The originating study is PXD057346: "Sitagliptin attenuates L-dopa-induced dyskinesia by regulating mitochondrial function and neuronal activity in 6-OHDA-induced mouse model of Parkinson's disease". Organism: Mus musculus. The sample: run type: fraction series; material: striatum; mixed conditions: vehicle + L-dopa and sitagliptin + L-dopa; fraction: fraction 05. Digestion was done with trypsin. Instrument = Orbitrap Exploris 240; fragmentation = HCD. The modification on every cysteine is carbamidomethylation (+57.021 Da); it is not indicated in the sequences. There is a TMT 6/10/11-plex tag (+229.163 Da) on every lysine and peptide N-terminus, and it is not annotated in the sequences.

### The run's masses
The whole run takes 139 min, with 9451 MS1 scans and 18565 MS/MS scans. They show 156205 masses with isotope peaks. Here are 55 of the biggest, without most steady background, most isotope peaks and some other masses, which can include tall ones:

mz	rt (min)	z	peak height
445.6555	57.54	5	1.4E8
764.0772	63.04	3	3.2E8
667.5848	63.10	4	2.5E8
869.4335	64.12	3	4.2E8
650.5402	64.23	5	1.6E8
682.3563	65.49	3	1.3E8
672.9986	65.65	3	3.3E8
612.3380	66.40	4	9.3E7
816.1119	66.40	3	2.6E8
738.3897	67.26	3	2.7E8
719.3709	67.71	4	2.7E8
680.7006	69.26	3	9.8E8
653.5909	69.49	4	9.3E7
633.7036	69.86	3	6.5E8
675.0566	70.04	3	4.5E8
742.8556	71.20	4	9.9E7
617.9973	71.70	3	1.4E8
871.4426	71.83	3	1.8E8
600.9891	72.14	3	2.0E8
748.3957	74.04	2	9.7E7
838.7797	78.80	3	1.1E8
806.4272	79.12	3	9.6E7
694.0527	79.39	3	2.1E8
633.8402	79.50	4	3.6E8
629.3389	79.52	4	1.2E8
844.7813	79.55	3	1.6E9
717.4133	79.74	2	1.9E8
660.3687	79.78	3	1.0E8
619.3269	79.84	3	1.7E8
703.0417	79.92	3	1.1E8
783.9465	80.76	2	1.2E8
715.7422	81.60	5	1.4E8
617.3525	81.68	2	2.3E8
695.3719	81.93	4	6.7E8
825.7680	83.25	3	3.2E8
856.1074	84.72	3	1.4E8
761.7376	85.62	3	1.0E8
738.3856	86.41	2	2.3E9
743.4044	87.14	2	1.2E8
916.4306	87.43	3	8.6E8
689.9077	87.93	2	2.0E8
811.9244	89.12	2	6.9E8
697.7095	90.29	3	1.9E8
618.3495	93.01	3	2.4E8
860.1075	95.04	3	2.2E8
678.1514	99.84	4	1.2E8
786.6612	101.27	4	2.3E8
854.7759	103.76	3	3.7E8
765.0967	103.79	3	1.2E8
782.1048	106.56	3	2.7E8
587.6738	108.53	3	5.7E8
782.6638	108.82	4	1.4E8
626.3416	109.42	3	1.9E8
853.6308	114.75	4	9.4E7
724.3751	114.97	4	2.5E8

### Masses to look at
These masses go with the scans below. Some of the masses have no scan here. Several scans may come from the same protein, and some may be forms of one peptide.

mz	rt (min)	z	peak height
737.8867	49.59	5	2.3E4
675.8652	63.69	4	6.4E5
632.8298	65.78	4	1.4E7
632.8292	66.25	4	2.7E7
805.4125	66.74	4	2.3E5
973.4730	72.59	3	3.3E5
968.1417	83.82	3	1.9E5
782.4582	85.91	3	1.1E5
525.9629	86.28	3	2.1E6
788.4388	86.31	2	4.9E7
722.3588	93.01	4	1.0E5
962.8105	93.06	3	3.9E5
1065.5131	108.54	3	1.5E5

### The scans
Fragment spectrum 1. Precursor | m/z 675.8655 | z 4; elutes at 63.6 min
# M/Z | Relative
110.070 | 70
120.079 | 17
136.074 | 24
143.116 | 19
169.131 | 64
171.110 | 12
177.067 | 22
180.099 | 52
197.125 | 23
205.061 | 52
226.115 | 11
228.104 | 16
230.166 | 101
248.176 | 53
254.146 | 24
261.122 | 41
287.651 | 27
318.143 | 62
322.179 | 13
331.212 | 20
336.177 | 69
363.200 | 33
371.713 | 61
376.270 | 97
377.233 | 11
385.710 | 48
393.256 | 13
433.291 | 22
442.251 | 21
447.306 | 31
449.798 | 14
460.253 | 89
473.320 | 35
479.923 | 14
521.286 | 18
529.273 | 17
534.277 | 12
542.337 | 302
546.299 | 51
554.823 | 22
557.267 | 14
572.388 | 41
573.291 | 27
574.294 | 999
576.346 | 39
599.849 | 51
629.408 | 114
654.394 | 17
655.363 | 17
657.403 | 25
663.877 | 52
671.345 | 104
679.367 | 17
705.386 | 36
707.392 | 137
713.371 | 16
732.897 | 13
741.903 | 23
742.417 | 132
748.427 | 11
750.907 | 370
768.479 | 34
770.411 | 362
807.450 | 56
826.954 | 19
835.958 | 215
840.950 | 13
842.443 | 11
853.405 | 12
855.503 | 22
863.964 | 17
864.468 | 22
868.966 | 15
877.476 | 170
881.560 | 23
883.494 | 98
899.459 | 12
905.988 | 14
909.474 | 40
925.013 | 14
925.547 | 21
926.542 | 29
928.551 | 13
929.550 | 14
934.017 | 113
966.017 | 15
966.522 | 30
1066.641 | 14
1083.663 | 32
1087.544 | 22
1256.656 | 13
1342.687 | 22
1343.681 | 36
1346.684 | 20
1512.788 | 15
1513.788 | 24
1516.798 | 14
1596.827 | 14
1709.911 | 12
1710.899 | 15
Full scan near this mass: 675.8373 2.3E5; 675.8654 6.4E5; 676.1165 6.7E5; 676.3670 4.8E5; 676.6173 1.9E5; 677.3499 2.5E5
Best hit: TENPVIM[+15.9949]GLSSQN[+0.9840]GQLRGPVK (confidence 0.99)
Source protein: Probable ATP-dependent RNA helicase DDX6 (Ddx6, P54823)
Peak identities:
143.116	int(GL-CO)
169.131	int(PV-CO)
171.110	int(GL)
177.067	int(M[+15.9949]G-CO)
197.125	int(PV)
205.061	int(M[+15.9949]G)
230.166	tag ion
254.146	int(GPV)
261.122	int(IM[+15.9949])
318.143	int(IM[+15.9949]G)
331.212	b1
376.270	y1
393.256	y5++
449.798	y6++
460.253	b2
542.337	y8++
546.299	a3
557.267	b3-NH3
572.388	y3
574.294	b3
599.849	y9++
629.408	y4
655.363	y10-NH3++
663.877	y10++
671.345	b4
707.392	y11++
741.903	y12-H2O++
742.417	a5
750.907	y12++
768.479	y5-NH3
770.411	b5
807.450	y13++
826.954	y14-H2O++
835.958	y14++
855.503	a6
877.476	y15-CH4SO++
881.560	y6-NH3
883.494	b6
909.474	y15++
934.017	y16-CH4SO++
966.017	y16++
966.522	y16++ isotope
1066.641	y8-NH3
1083.663	y8
1087.544	b8

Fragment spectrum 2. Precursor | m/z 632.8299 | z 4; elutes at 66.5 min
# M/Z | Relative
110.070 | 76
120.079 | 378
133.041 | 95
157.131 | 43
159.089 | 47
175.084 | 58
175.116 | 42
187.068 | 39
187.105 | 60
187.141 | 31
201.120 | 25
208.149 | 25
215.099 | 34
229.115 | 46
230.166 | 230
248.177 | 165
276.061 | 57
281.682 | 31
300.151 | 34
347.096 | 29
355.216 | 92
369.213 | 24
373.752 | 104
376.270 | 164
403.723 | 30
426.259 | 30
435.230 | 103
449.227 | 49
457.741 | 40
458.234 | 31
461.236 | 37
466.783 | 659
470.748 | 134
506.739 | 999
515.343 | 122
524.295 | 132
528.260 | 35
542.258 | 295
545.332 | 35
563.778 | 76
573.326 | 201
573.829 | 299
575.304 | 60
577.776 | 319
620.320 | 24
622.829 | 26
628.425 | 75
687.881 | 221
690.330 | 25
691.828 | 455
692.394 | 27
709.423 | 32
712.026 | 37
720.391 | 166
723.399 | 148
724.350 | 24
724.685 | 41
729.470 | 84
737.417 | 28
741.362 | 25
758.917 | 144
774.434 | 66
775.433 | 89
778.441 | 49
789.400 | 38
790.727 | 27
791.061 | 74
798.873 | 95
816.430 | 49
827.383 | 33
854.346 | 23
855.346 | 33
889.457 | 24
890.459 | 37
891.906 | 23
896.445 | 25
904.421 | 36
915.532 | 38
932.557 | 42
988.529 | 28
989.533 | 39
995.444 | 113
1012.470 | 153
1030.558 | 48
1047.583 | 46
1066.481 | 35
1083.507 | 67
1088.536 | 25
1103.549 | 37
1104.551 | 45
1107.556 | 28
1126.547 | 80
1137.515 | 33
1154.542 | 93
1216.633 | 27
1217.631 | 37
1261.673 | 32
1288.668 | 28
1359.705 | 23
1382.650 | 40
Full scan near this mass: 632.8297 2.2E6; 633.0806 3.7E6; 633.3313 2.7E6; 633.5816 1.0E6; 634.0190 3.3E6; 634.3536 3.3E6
Best hit: RGFFCDAALDVDGETLRK (confidence 0.99)
Source protein: Intercellular adhesion molecule 5 (Icam5, Q60625)
Peak identities:
120.079	F immonium
133.041	C(cam) immonium
187.068	int(DA)
187.105	int(DV-CO)
201.120	int(LD-CO)
215.099	int(DV)
229.115	int(LD)
230.166	tag ion
276.061	int(CD)
300.151	int(ALD)
347.096	int(CDA)
369.213	b4++
373.752	y4++
376.270	y1
426.259	b2-NH3
449.227	b5++
466.783	y6++
506.739	b6++
515.343	y2-NH3
524.295	y7++
542.258	b7++
573.326	b3-NH3
573.829	y8++
577.776	b8++
622.829	y9-NH3++
628.425	y3-NH3
687.881	y10++
691.828	b10++
709.423	a4
720.391	b4-NH3
723.399	y11++
729.470	y4-NH3
737.417	b4
741.362	b11++
758.917	y12++
798.873	b12++
816.430	y13++
827.383	b13++
891.906	b14++
896.445	y14++
915.532	y6-NH3
932.557	y6
995.444	b6-NH3
1012.470	b6
1030.558	y7-NH3
1047.583	y7
1066.481	b7-NH3
1083.507	b7
1126.547	a8
1137.515	b8-NH3
1154.542	b8
1261.673	y9
1382.650	b10

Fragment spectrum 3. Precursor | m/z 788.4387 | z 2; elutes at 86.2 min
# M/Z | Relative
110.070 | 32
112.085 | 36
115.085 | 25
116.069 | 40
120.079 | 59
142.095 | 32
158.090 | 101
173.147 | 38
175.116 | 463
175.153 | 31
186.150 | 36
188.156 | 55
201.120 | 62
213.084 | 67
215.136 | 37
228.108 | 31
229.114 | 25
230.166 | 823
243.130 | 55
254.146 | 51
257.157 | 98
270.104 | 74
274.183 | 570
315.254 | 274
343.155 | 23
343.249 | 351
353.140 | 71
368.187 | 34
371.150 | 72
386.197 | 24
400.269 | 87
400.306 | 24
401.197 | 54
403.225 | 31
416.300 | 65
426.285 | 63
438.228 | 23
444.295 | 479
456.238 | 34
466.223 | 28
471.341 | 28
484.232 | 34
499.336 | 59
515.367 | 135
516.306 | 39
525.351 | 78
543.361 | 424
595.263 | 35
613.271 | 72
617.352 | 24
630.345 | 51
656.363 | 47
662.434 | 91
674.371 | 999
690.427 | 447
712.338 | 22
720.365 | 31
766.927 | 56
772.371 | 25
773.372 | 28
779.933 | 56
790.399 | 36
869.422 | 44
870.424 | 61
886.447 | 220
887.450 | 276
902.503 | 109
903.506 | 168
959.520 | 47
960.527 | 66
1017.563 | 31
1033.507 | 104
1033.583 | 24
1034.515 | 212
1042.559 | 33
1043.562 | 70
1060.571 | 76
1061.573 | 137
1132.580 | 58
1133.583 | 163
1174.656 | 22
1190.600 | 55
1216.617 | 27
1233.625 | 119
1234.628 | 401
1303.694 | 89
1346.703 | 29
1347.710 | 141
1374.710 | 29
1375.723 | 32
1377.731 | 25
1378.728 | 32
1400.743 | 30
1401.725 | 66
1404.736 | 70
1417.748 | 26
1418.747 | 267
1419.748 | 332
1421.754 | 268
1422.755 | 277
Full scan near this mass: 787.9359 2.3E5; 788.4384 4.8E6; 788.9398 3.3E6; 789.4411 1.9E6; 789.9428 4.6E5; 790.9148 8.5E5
Best hit: LTVFPDGTLEVR (confidence 0.99)
Source protein: Leucine-rich repeat and immunoglobulin-like domain-containing nogo receptor-interacting protein 1 (Lingo1, Q9D1T0)
Peak identities:
112.085	R-NH3 immonium
120.079	F immonium
158.090	y1-NH3
175.116	y1
201.120	int(TV)
213.084	int(PD)
215.136	int(TL)
229.114	int(EV)
230.166	tag ion
243.130	int(LE)
257.157	y2-NH3
270.104	int(PDG)
274.183	y2
315.254	a1
343.249	b1
371.150	int(PDGT)
386.197	y3-NH3
401.197	int(GTLE)
403.225	y3
416.300	a2
426.285	b2-H2O
444.295	b2
484.232	int(PDGTL)
515.367	a3
516.306	y4
525.351	b3-H2O
543.361	b3
613.271	int(PDGTLE)
617.352	y5
656.363	y6-H2O
662.434	a4
674.371	y6
690.427	b4
772.371	y7-NH3
869.422	y8-NH3
886.447	y8
902.503	b6
959.520	b7
1033.507	y9
1042.559	b8-H2O
1060.571	b8
1132.580	y10
1233.625	y11

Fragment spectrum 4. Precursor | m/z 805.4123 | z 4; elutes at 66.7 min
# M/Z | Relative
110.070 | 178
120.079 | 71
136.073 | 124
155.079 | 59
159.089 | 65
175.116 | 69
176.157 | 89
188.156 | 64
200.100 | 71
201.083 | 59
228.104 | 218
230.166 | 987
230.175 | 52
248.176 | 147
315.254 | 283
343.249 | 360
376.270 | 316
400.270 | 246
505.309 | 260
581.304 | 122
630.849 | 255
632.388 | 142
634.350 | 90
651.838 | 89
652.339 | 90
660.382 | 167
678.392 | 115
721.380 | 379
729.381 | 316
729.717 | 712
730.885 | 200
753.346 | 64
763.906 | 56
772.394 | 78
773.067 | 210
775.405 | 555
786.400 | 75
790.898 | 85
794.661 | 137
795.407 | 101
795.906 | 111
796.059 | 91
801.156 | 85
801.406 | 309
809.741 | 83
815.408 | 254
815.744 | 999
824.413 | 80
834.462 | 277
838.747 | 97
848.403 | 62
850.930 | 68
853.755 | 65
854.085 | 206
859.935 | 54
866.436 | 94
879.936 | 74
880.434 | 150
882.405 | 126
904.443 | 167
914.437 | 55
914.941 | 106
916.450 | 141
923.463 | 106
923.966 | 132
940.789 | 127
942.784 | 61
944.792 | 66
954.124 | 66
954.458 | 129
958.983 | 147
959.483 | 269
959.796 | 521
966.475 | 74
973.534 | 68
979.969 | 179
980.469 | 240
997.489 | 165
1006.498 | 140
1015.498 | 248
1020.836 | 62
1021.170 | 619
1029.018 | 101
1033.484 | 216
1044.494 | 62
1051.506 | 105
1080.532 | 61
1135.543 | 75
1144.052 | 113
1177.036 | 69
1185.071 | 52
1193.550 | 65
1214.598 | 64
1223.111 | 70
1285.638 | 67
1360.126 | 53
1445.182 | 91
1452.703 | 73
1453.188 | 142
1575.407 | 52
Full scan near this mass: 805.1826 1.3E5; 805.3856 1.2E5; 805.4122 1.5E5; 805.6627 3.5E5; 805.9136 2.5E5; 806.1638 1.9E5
Best hit: LGPYN[+0.9840]EELRAQQEAEAAQRLSEEK (confidence 0.99)
Source protein: Tubulin-folding cofactor B (Tbcb, Q9D1E6)
Peak identities:
136.073	Y immonium
230.166	tag ion
315.254	a1
343.249	b1
376.270	y1
400.270	b2
505.309	y2
630.849	y9++
632.388	a4
634.350	y3
651.838	b9++
652.339	b9++ isotope
660.382	b4
721.380	y4
729.381	y17+++
729.717	y17+++ isotope
730.885	y11++
772.394	y18+++
775.405	b5
786.400	y12-H2O++
795.407	y12++
795.906	y12++ isotope
801.156	precursor-NH3++++
801.406	precursor-NH3++++ isotope
815.408	y19+++
834.462	y5
850.930	y13-NH3++
853.755	y20+++
879.936	b13++
880.434	b13++ isotope
904.443	b6
923.463	y14++
923.966	y14++ isotope
958.983	y15++
959.483	y15++ isotope
973.534	y6-NH3
979.969	b15++
980.469	b15++ isotope
1033.484	b7
1285.638	b9-NH3

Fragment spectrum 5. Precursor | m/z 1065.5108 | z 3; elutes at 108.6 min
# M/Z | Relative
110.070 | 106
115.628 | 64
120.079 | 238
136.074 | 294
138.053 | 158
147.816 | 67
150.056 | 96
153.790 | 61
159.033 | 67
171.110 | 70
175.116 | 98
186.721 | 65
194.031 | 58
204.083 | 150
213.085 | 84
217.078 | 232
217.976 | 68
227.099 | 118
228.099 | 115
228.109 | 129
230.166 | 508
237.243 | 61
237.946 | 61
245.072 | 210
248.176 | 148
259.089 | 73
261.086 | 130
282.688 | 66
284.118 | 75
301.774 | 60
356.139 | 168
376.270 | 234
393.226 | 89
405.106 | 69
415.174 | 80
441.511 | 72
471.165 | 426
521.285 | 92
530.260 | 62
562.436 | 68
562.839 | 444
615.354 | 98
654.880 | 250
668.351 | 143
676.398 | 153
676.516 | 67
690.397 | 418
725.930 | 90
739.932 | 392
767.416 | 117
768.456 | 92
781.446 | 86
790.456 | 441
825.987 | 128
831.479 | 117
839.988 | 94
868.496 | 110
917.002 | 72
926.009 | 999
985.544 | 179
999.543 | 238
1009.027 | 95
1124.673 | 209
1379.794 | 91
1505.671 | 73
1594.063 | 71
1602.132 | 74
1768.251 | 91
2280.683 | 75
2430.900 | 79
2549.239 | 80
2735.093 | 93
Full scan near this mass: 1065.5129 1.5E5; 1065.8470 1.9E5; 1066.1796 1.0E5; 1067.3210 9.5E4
Best hit: YGAFVKPSAVTVGDFPEEDYGLDEM (confidence 0.99)
Source protein: Tubulin-folding cofactor B (Tbcb, Q9D1E6)
Peak identities:
120.079	F immonium
136.074	Y immonium
150.056	y1
171.110	int(AV)
217.078	int(ED-CO)
227.099	int(PE)
230.166	tag ion
245.072	int(ED)
259.089	int(EE)
261.086	y2-H2O
356.139	int(PEE)
393.226	b1
415.174	int(GLDE)
471.165	int(PEED)
521.285	b3
562.839	b6++
654.880	b8++
668.351	b4
690.397	b9++
739.932	b10++
767.416	b5
781.446	b11-H2O++
790.456	b11++
831.479	b12-NH3++
839.988	b12++
868.496	b13++
917.002	b14-H2O++
926.009	b14++
999.543	b15++
1124.673	b6
1379.794	b9

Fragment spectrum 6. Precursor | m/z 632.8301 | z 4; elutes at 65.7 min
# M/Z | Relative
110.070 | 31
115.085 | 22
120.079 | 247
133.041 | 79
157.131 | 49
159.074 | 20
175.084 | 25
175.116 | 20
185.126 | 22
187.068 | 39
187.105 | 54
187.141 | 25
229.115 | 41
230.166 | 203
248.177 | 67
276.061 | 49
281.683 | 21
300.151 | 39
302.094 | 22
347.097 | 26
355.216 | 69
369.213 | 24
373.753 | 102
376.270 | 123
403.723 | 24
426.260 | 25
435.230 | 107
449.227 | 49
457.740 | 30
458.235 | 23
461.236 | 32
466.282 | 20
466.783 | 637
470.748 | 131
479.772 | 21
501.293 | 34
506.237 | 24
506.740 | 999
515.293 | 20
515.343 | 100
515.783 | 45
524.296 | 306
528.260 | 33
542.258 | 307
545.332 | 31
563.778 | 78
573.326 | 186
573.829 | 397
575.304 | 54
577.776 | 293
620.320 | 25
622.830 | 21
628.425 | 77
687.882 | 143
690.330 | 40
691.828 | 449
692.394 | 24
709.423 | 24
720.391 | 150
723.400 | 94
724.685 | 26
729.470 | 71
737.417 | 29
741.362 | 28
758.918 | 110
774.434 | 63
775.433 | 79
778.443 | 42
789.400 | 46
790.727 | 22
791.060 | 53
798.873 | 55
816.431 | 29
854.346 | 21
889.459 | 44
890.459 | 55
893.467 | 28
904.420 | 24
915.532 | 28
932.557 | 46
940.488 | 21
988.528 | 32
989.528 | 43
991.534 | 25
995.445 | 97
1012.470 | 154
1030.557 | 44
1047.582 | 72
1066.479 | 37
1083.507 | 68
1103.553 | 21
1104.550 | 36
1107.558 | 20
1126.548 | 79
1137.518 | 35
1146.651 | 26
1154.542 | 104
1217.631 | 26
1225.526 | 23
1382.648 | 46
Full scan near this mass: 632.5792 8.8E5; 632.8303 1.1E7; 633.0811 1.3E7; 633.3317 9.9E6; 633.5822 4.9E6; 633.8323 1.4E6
Same precursor as scan 2. The peaks in common include that scan's y6++, y7, y7++, y8++, y10++, y11++, y12++ and y13++.
Best hit: RGFFCDAALDVDGETLRK (confidence 0.99)
Source protein: Intercellular adhesion molecule 5 (Icam5, Q60625)
Peak identities:
120.079	F immonium
133.041	C(cam) immonium
157.131	int(AL-CO)
159.074	int(DA-CO)
185.126	int(AL)
187.068	int(DA)
229.115	int(LD)
230.166	tag ion
276.061	int(CD)
300.151	int(ALD)
302.094	int(DGE)
347.097	int(CDA)
369.213	b4++
373.753	y4++
376.270	y1
426.260	b2-NH3
449.227	b5++
466.783	y6++
506.740	b6++
515.293	y7-H2O++
515.343	y2-NH3
515.783	y7-NH3++
524.296	y7++
542.258	b7++
573.326	b3-NH3
573.829	y8++
577.776	b8++
622.830	y9-NH3++
628.425	y3-NH3
687.882	y10++
691.828	b10++
709.423	a4
720.391	b4-NH3
723.400	y11++
729.470	y4-NH3
737.417	b4
741.362	b11++
758.918	y12++
798.873	b12++
816.431	y13++
915.532	y6-NH3
932.557	y6
995.445	b6-NH3
1012.470	b6
1030.557	y7-NH3
1047.582	y7
1066.479	b7-NH3
1083.507	b7
1126.548	a8
1137.518	b8-NH3
1146.651	y8
1154.542	b8
1382.648	b10

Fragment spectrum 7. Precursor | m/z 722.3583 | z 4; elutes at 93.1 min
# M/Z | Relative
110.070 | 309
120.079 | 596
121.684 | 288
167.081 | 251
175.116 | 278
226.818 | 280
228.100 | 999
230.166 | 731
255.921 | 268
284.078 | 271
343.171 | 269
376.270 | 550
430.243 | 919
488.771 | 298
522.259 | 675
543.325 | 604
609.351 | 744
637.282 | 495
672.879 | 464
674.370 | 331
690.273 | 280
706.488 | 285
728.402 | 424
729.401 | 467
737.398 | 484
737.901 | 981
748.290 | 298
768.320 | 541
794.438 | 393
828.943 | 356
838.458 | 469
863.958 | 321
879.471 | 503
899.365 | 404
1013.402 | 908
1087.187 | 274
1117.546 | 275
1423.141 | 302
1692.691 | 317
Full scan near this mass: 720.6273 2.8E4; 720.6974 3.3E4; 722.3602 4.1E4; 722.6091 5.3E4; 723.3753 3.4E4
Best hit: AEIQGMKQELSTVNMMDEFAR (confidence 0.99)
Source protein: Guided entry of tail-anchored proteins factor 1 (Get1, Q8K0D7)
Peak identities:
120.079	F immonium
175.116	y1
230.166	tag ion
430.243	b2
522.259	y4
543.325	b3
637.282	y5
672.879	b8++
674.370	int(QGMK)
728.402	b5
737.398	b9++
768.320	y6
828.943	b11-NH3++
879.471	b12-NH3++
899.365	y7
1013.402	y8

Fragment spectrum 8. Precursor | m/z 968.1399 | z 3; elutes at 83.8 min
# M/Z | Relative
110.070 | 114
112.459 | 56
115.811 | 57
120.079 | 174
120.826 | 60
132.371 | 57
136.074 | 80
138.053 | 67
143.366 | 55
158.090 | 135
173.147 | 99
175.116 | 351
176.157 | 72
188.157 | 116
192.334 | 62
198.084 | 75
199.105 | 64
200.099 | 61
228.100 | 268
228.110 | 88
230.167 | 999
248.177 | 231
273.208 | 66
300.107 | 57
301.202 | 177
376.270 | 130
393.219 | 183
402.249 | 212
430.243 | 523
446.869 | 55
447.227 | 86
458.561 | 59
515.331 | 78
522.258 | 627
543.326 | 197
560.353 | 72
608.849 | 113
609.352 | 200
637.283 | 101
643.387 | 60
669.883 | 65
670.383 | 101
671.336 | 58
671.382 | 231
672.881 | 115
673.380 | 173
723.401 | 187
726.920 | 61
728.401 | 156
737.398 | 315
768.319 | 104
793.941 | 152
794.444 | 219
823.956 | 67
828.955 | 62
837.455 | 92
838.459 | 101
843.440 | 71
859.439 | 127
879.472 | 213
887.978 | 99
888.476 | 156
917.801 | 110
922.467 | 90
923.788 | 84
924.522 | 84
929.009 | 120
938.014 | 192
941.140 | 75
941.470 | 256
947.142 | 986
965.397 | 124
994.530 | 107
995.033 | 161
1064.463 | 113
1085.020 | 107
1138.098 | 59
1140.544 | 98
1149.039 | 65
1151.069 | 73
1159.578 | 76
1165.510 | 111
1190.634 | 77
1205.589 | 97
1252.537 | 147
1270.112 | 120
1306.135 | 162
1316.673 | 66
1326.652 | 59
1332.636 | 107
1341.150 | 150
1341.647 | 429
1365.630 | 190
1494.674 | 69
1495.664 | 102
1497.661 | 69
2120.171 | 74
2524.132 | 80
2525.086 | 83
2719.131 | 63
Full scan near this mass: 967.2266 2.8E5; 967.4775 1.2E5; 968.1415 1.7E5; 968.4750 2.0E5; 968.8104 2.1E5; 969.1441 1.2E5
Against scan 7, the neutral mass is about 15.99 Da heavier. The peaks in common include scan 7's b3, b5, b8++, b9++, y1, y4, y5 and y6.
Best hit: AEIQGMKQELSTVNM[+15.9949]MDEFAR (confidence 0.95)
Source protein: Guided entry of tail-anchored proteins factor 1 (Get1, Q8K0D7)
Peak identities:
120.079	F immonium
158.090	y1-NH3
175.116	y1
230.167	tag ion
273.208	a1
301.202	b1
393.219	y3
402.249	a2
430.243	b2
515.331	a3
522.258	y4
543.326	b3
608.849	b7++
637.283	y5
643.387	a4
671.382	b4
672.881	b8++
673.380	b8++ isotope
728.401	b5
737.398	b9++
768.319	y6
793.941	b10++
794.444	b10++ isotope
837.455	b11++
859.439	b6
879.472	b12-NH3++
887.978	b12++
888.476	b12++ isotope
965.397	y8-CH4SO
994.530	b14++
995.033	b14++ isotope
1064.463	y9-CH4SO
1165.510	y10-CH4SO
1252.537	y11-CH4SO
1365.630	y12-CH4SO
1494.674	y13-CH4SO
1495.664	y13-CH4SO isotope

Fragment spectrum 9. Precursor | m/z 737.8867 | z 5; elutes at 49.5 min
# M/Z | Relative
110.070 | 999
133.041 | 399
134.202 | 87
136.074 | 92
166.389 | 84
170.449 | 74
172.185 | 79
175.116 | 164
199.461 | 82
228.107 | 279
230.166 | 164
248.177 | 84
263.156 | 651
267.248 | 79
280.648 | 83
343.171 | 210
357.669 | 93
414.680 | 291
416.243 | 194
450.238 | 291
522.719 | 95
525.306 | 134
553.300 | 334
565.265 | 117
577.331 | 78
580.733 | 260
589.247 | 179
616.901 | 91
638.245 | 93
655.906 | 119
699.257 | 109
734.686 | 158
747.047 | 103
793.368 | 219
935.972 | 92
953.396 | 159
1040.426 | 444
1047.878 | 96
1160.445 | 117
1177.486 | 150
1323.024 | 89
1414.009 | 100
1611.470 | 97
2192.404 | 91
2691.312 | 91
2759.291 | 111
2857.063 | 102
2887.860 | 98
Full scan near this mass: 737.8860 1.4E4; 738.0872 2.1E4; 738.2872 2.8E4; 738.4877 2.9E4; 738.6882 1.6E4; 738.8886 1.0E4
Best hit: WHCDTDDDCGDRSDEVGCVHSCLDDQFR (confidence 0.90)
Source protein: Low-density lipoprotein receptor-related protein 1B (Lrp1b, Q9JI18)
Peak identities:
110.070	H immonium
133.041	C(cam) immonium
175.116	y1
230.166	tag ion
414.680	b4++
416.243	b1
450.238	y3
522.719	b6++
525.306	a2
553.300	b2
565.265	y4
580.733	y9-NH3++
589.247	y9++
793.368	y6
953.396	y7
1040.426	y8
1177.486	y9

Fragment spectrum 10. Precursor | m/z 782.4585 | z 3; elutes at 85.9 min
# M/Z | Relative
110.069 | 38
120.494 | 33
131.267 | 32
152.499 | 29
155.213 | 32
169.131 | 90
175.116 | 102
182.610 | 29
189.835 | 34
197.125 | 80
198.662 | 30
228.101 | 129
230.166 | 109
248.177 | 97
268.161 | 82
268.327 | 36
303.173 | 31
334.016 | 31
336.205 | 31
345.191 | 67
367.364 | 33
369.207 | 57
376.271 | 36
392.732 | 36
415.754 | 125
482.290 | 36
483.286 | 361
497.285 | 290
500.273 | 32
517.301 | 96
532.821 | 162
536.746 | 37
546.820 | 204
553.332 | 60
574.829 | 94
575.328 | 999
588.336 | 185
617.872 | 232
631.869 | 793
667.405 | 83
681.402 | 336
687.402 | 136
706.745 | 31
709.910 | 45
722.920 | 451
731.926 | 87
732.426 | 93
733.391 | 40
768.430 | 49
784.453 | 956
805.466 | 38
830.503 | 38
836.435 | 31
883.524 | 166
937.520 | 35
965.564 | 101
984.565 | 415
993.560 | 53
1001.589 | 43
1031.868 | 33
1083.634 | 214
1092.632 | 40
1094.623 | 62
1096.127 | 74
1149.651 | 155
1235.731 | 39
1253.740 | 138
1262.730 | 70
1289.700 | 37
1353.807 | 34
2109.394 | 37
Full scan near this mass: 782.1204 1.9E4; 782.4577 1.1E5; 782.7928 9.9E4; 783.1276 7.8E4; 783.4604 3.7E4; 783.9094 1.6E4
Best hit: DKAGYVGLVTVPVATLAGR (confidence 0.99)
Source protein: Ras/Rap GTPase-activating protein SynGAP (Syngap1, F6SEU4)
Peak identities:
169.131	int(VP-CO)
175.116	y1
197.125	int(VP)
230.166	tag ion
268.161	int(PVA)
303.173	y3
345.191	b1
369.207	int(PVAT)
392.732	y8++
415.754	b4++
482.290	int(PVATL)
497.285	b5++
500.273	y5-NH3
517.301	y5
546.820	b6++
575.328	b7++
588.336	y6
631.869	b8++
681.402	b9++
687.402	y7
722.920	b10-H2O++
731.926	b10++
732.426	b10++ isotope
784.453	y8
830.503	b4
883.524	y9
965.564	b15++
984.565	y10
993.560	b5
1083.634	y11
1092.632	b6
1149.651	b7
1235.731	y13-H2O
1253.740	y13
1262.730	b8

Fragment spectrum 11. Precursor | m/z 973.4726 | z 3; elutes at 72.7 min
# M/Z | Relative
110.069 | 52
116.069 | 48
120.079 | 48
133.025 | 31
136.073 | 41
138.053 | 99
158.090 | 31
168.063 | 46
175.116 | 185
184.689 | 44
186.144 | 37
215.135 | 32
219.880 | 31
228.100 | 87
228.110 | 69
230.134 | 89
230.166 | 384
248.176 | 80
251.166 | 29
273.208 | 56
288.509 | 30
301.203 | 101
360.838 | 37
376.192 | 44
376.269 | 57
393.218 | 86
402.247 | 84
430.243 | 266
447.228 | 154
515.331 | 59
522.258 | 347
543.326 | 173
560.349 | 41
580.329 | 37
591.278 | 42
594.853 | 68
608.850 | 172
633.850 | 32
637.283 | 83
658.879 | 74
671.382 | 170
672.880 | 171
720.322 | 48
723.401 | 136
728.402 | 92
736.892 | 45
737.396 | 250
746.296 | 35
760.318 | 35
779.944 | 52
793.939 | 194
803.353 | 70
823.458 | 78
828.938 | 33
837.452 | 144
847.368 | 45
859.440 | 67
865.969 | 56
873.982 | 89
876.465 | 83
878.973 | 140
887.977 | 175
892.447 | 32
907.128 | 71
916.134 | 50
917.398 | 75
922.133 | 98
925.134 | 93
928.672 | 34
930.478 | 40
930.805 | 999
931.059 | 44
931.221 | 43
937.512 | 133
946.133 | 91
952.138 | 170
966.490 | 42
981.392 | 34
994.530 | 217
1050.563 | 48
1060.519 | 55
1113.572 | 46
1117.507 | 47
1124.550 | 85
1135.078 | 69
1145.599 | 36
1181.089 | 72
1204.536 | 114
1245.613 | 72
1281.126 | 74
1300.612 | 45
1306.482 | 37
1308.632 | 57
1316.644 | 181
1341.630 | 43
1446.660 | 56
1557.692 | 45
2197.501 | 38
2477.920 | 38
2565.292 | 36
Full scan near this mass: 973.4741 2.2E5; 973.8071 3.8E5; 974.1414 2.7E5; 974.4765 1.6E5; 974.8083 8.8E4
Against scan 8, this peptide measures about 16.00 Da heavier. Recurring here: scan 8's b10++, b11++, b12++, b14++, y1, y3, y4 and y5.
Best hit: AEIQGMKQELSTVNM[+15.9949]M[+15.9949]DEFAR (confidence 0.99)
Source protein: Guided entry of tail-anchored proteins factor 1 (Get1, Q8K0D7)
Peak identities:
120.079	F immonium
158.090	y1-NH3
175.116	y1
230.166	tag ion
273.208	a1
301.203	b1
376.192	y3-NH3
393.218	y3
402.247	a2
430.243	b2
515.331	a3
522.258	y4
543.326	b3
608.850	b7++
637.283	y5
671.382	b4
672.880	b8++
720.322	y6-CH4SO
728.402	b5
737.396	b9++
793.939	b10++
828.938	b11-NH3++
837.452	b11++
859.440	b6
878.973	b12-H2O++
887.977	b12++
937.512	b13++
952.138	precursor-CH4SO+++
981.392	y8-CH4SO
994.530	b14++
1300.612	y20-H2O++

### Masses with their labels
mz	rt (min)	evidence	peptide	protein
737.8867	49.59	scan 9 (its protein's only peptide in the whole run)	WHCDTDDDCGDRSDEVGCVHSCLDDQFR	Lrp1b (rests on one peptide)
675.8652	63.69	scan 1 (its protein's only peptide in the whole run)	TENPVIM[+15.9949]GLSSQN[+0.9840]GQLRGPVK	Ddx6 (rests on one peptide)
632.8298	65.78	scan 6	RGFFCDAALDVDGETLRK	Icam5
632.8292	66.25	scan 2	RGFFCDAALDVDGETLRK	Icam5
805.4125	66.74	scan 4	LGPYN[+0.9840]EELRAQQEAEAAQRLSEEK	Tbcb
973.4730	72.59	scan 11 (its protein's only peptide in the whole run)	AEIQGMKQELSTVNM[+15.9949]M[+15.9949]DEFAR	Get1 (rests on one peptide)
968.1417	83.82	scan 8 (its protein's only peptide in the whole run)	AEIQGMKQELSTVNM[+15.9949]MDEFAR	Get1 (rests on one peptide)
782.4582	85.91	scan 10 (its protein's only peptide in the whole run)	DKAGYVGLVTVPVATLAGR	Syngap1 (rests on one peptide)
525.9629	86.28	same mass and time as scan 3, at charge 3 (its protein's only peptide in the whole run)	LTVFPDGTLEVR	Lingo1 (rests on one peptide)
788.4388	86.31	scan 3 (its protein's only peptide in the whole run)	LTVFPDGTLEVR	Lingo1 (rests on one peptide)
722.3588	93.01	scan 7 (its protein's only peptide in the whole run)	AEIQGMKQELSTVNMMDEFAR	Get1 (rests on one peptide)
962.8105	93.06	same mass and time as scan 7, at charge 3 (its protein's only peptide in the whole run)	AEIQGMKQELSTVNMMDEFAR	Get1 (rests on one peptide)
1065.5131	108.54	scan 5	YGAFVKPSAVTVGDFPEEDYGLDEM	Tbcb

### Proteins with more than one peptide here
- Scans 4 and 5: 2 peptides of Tubulin-folding cofactor B (Tbcb, Q9D1E6). These scans cover residues 130-153 and 220-244 of its 244 residues.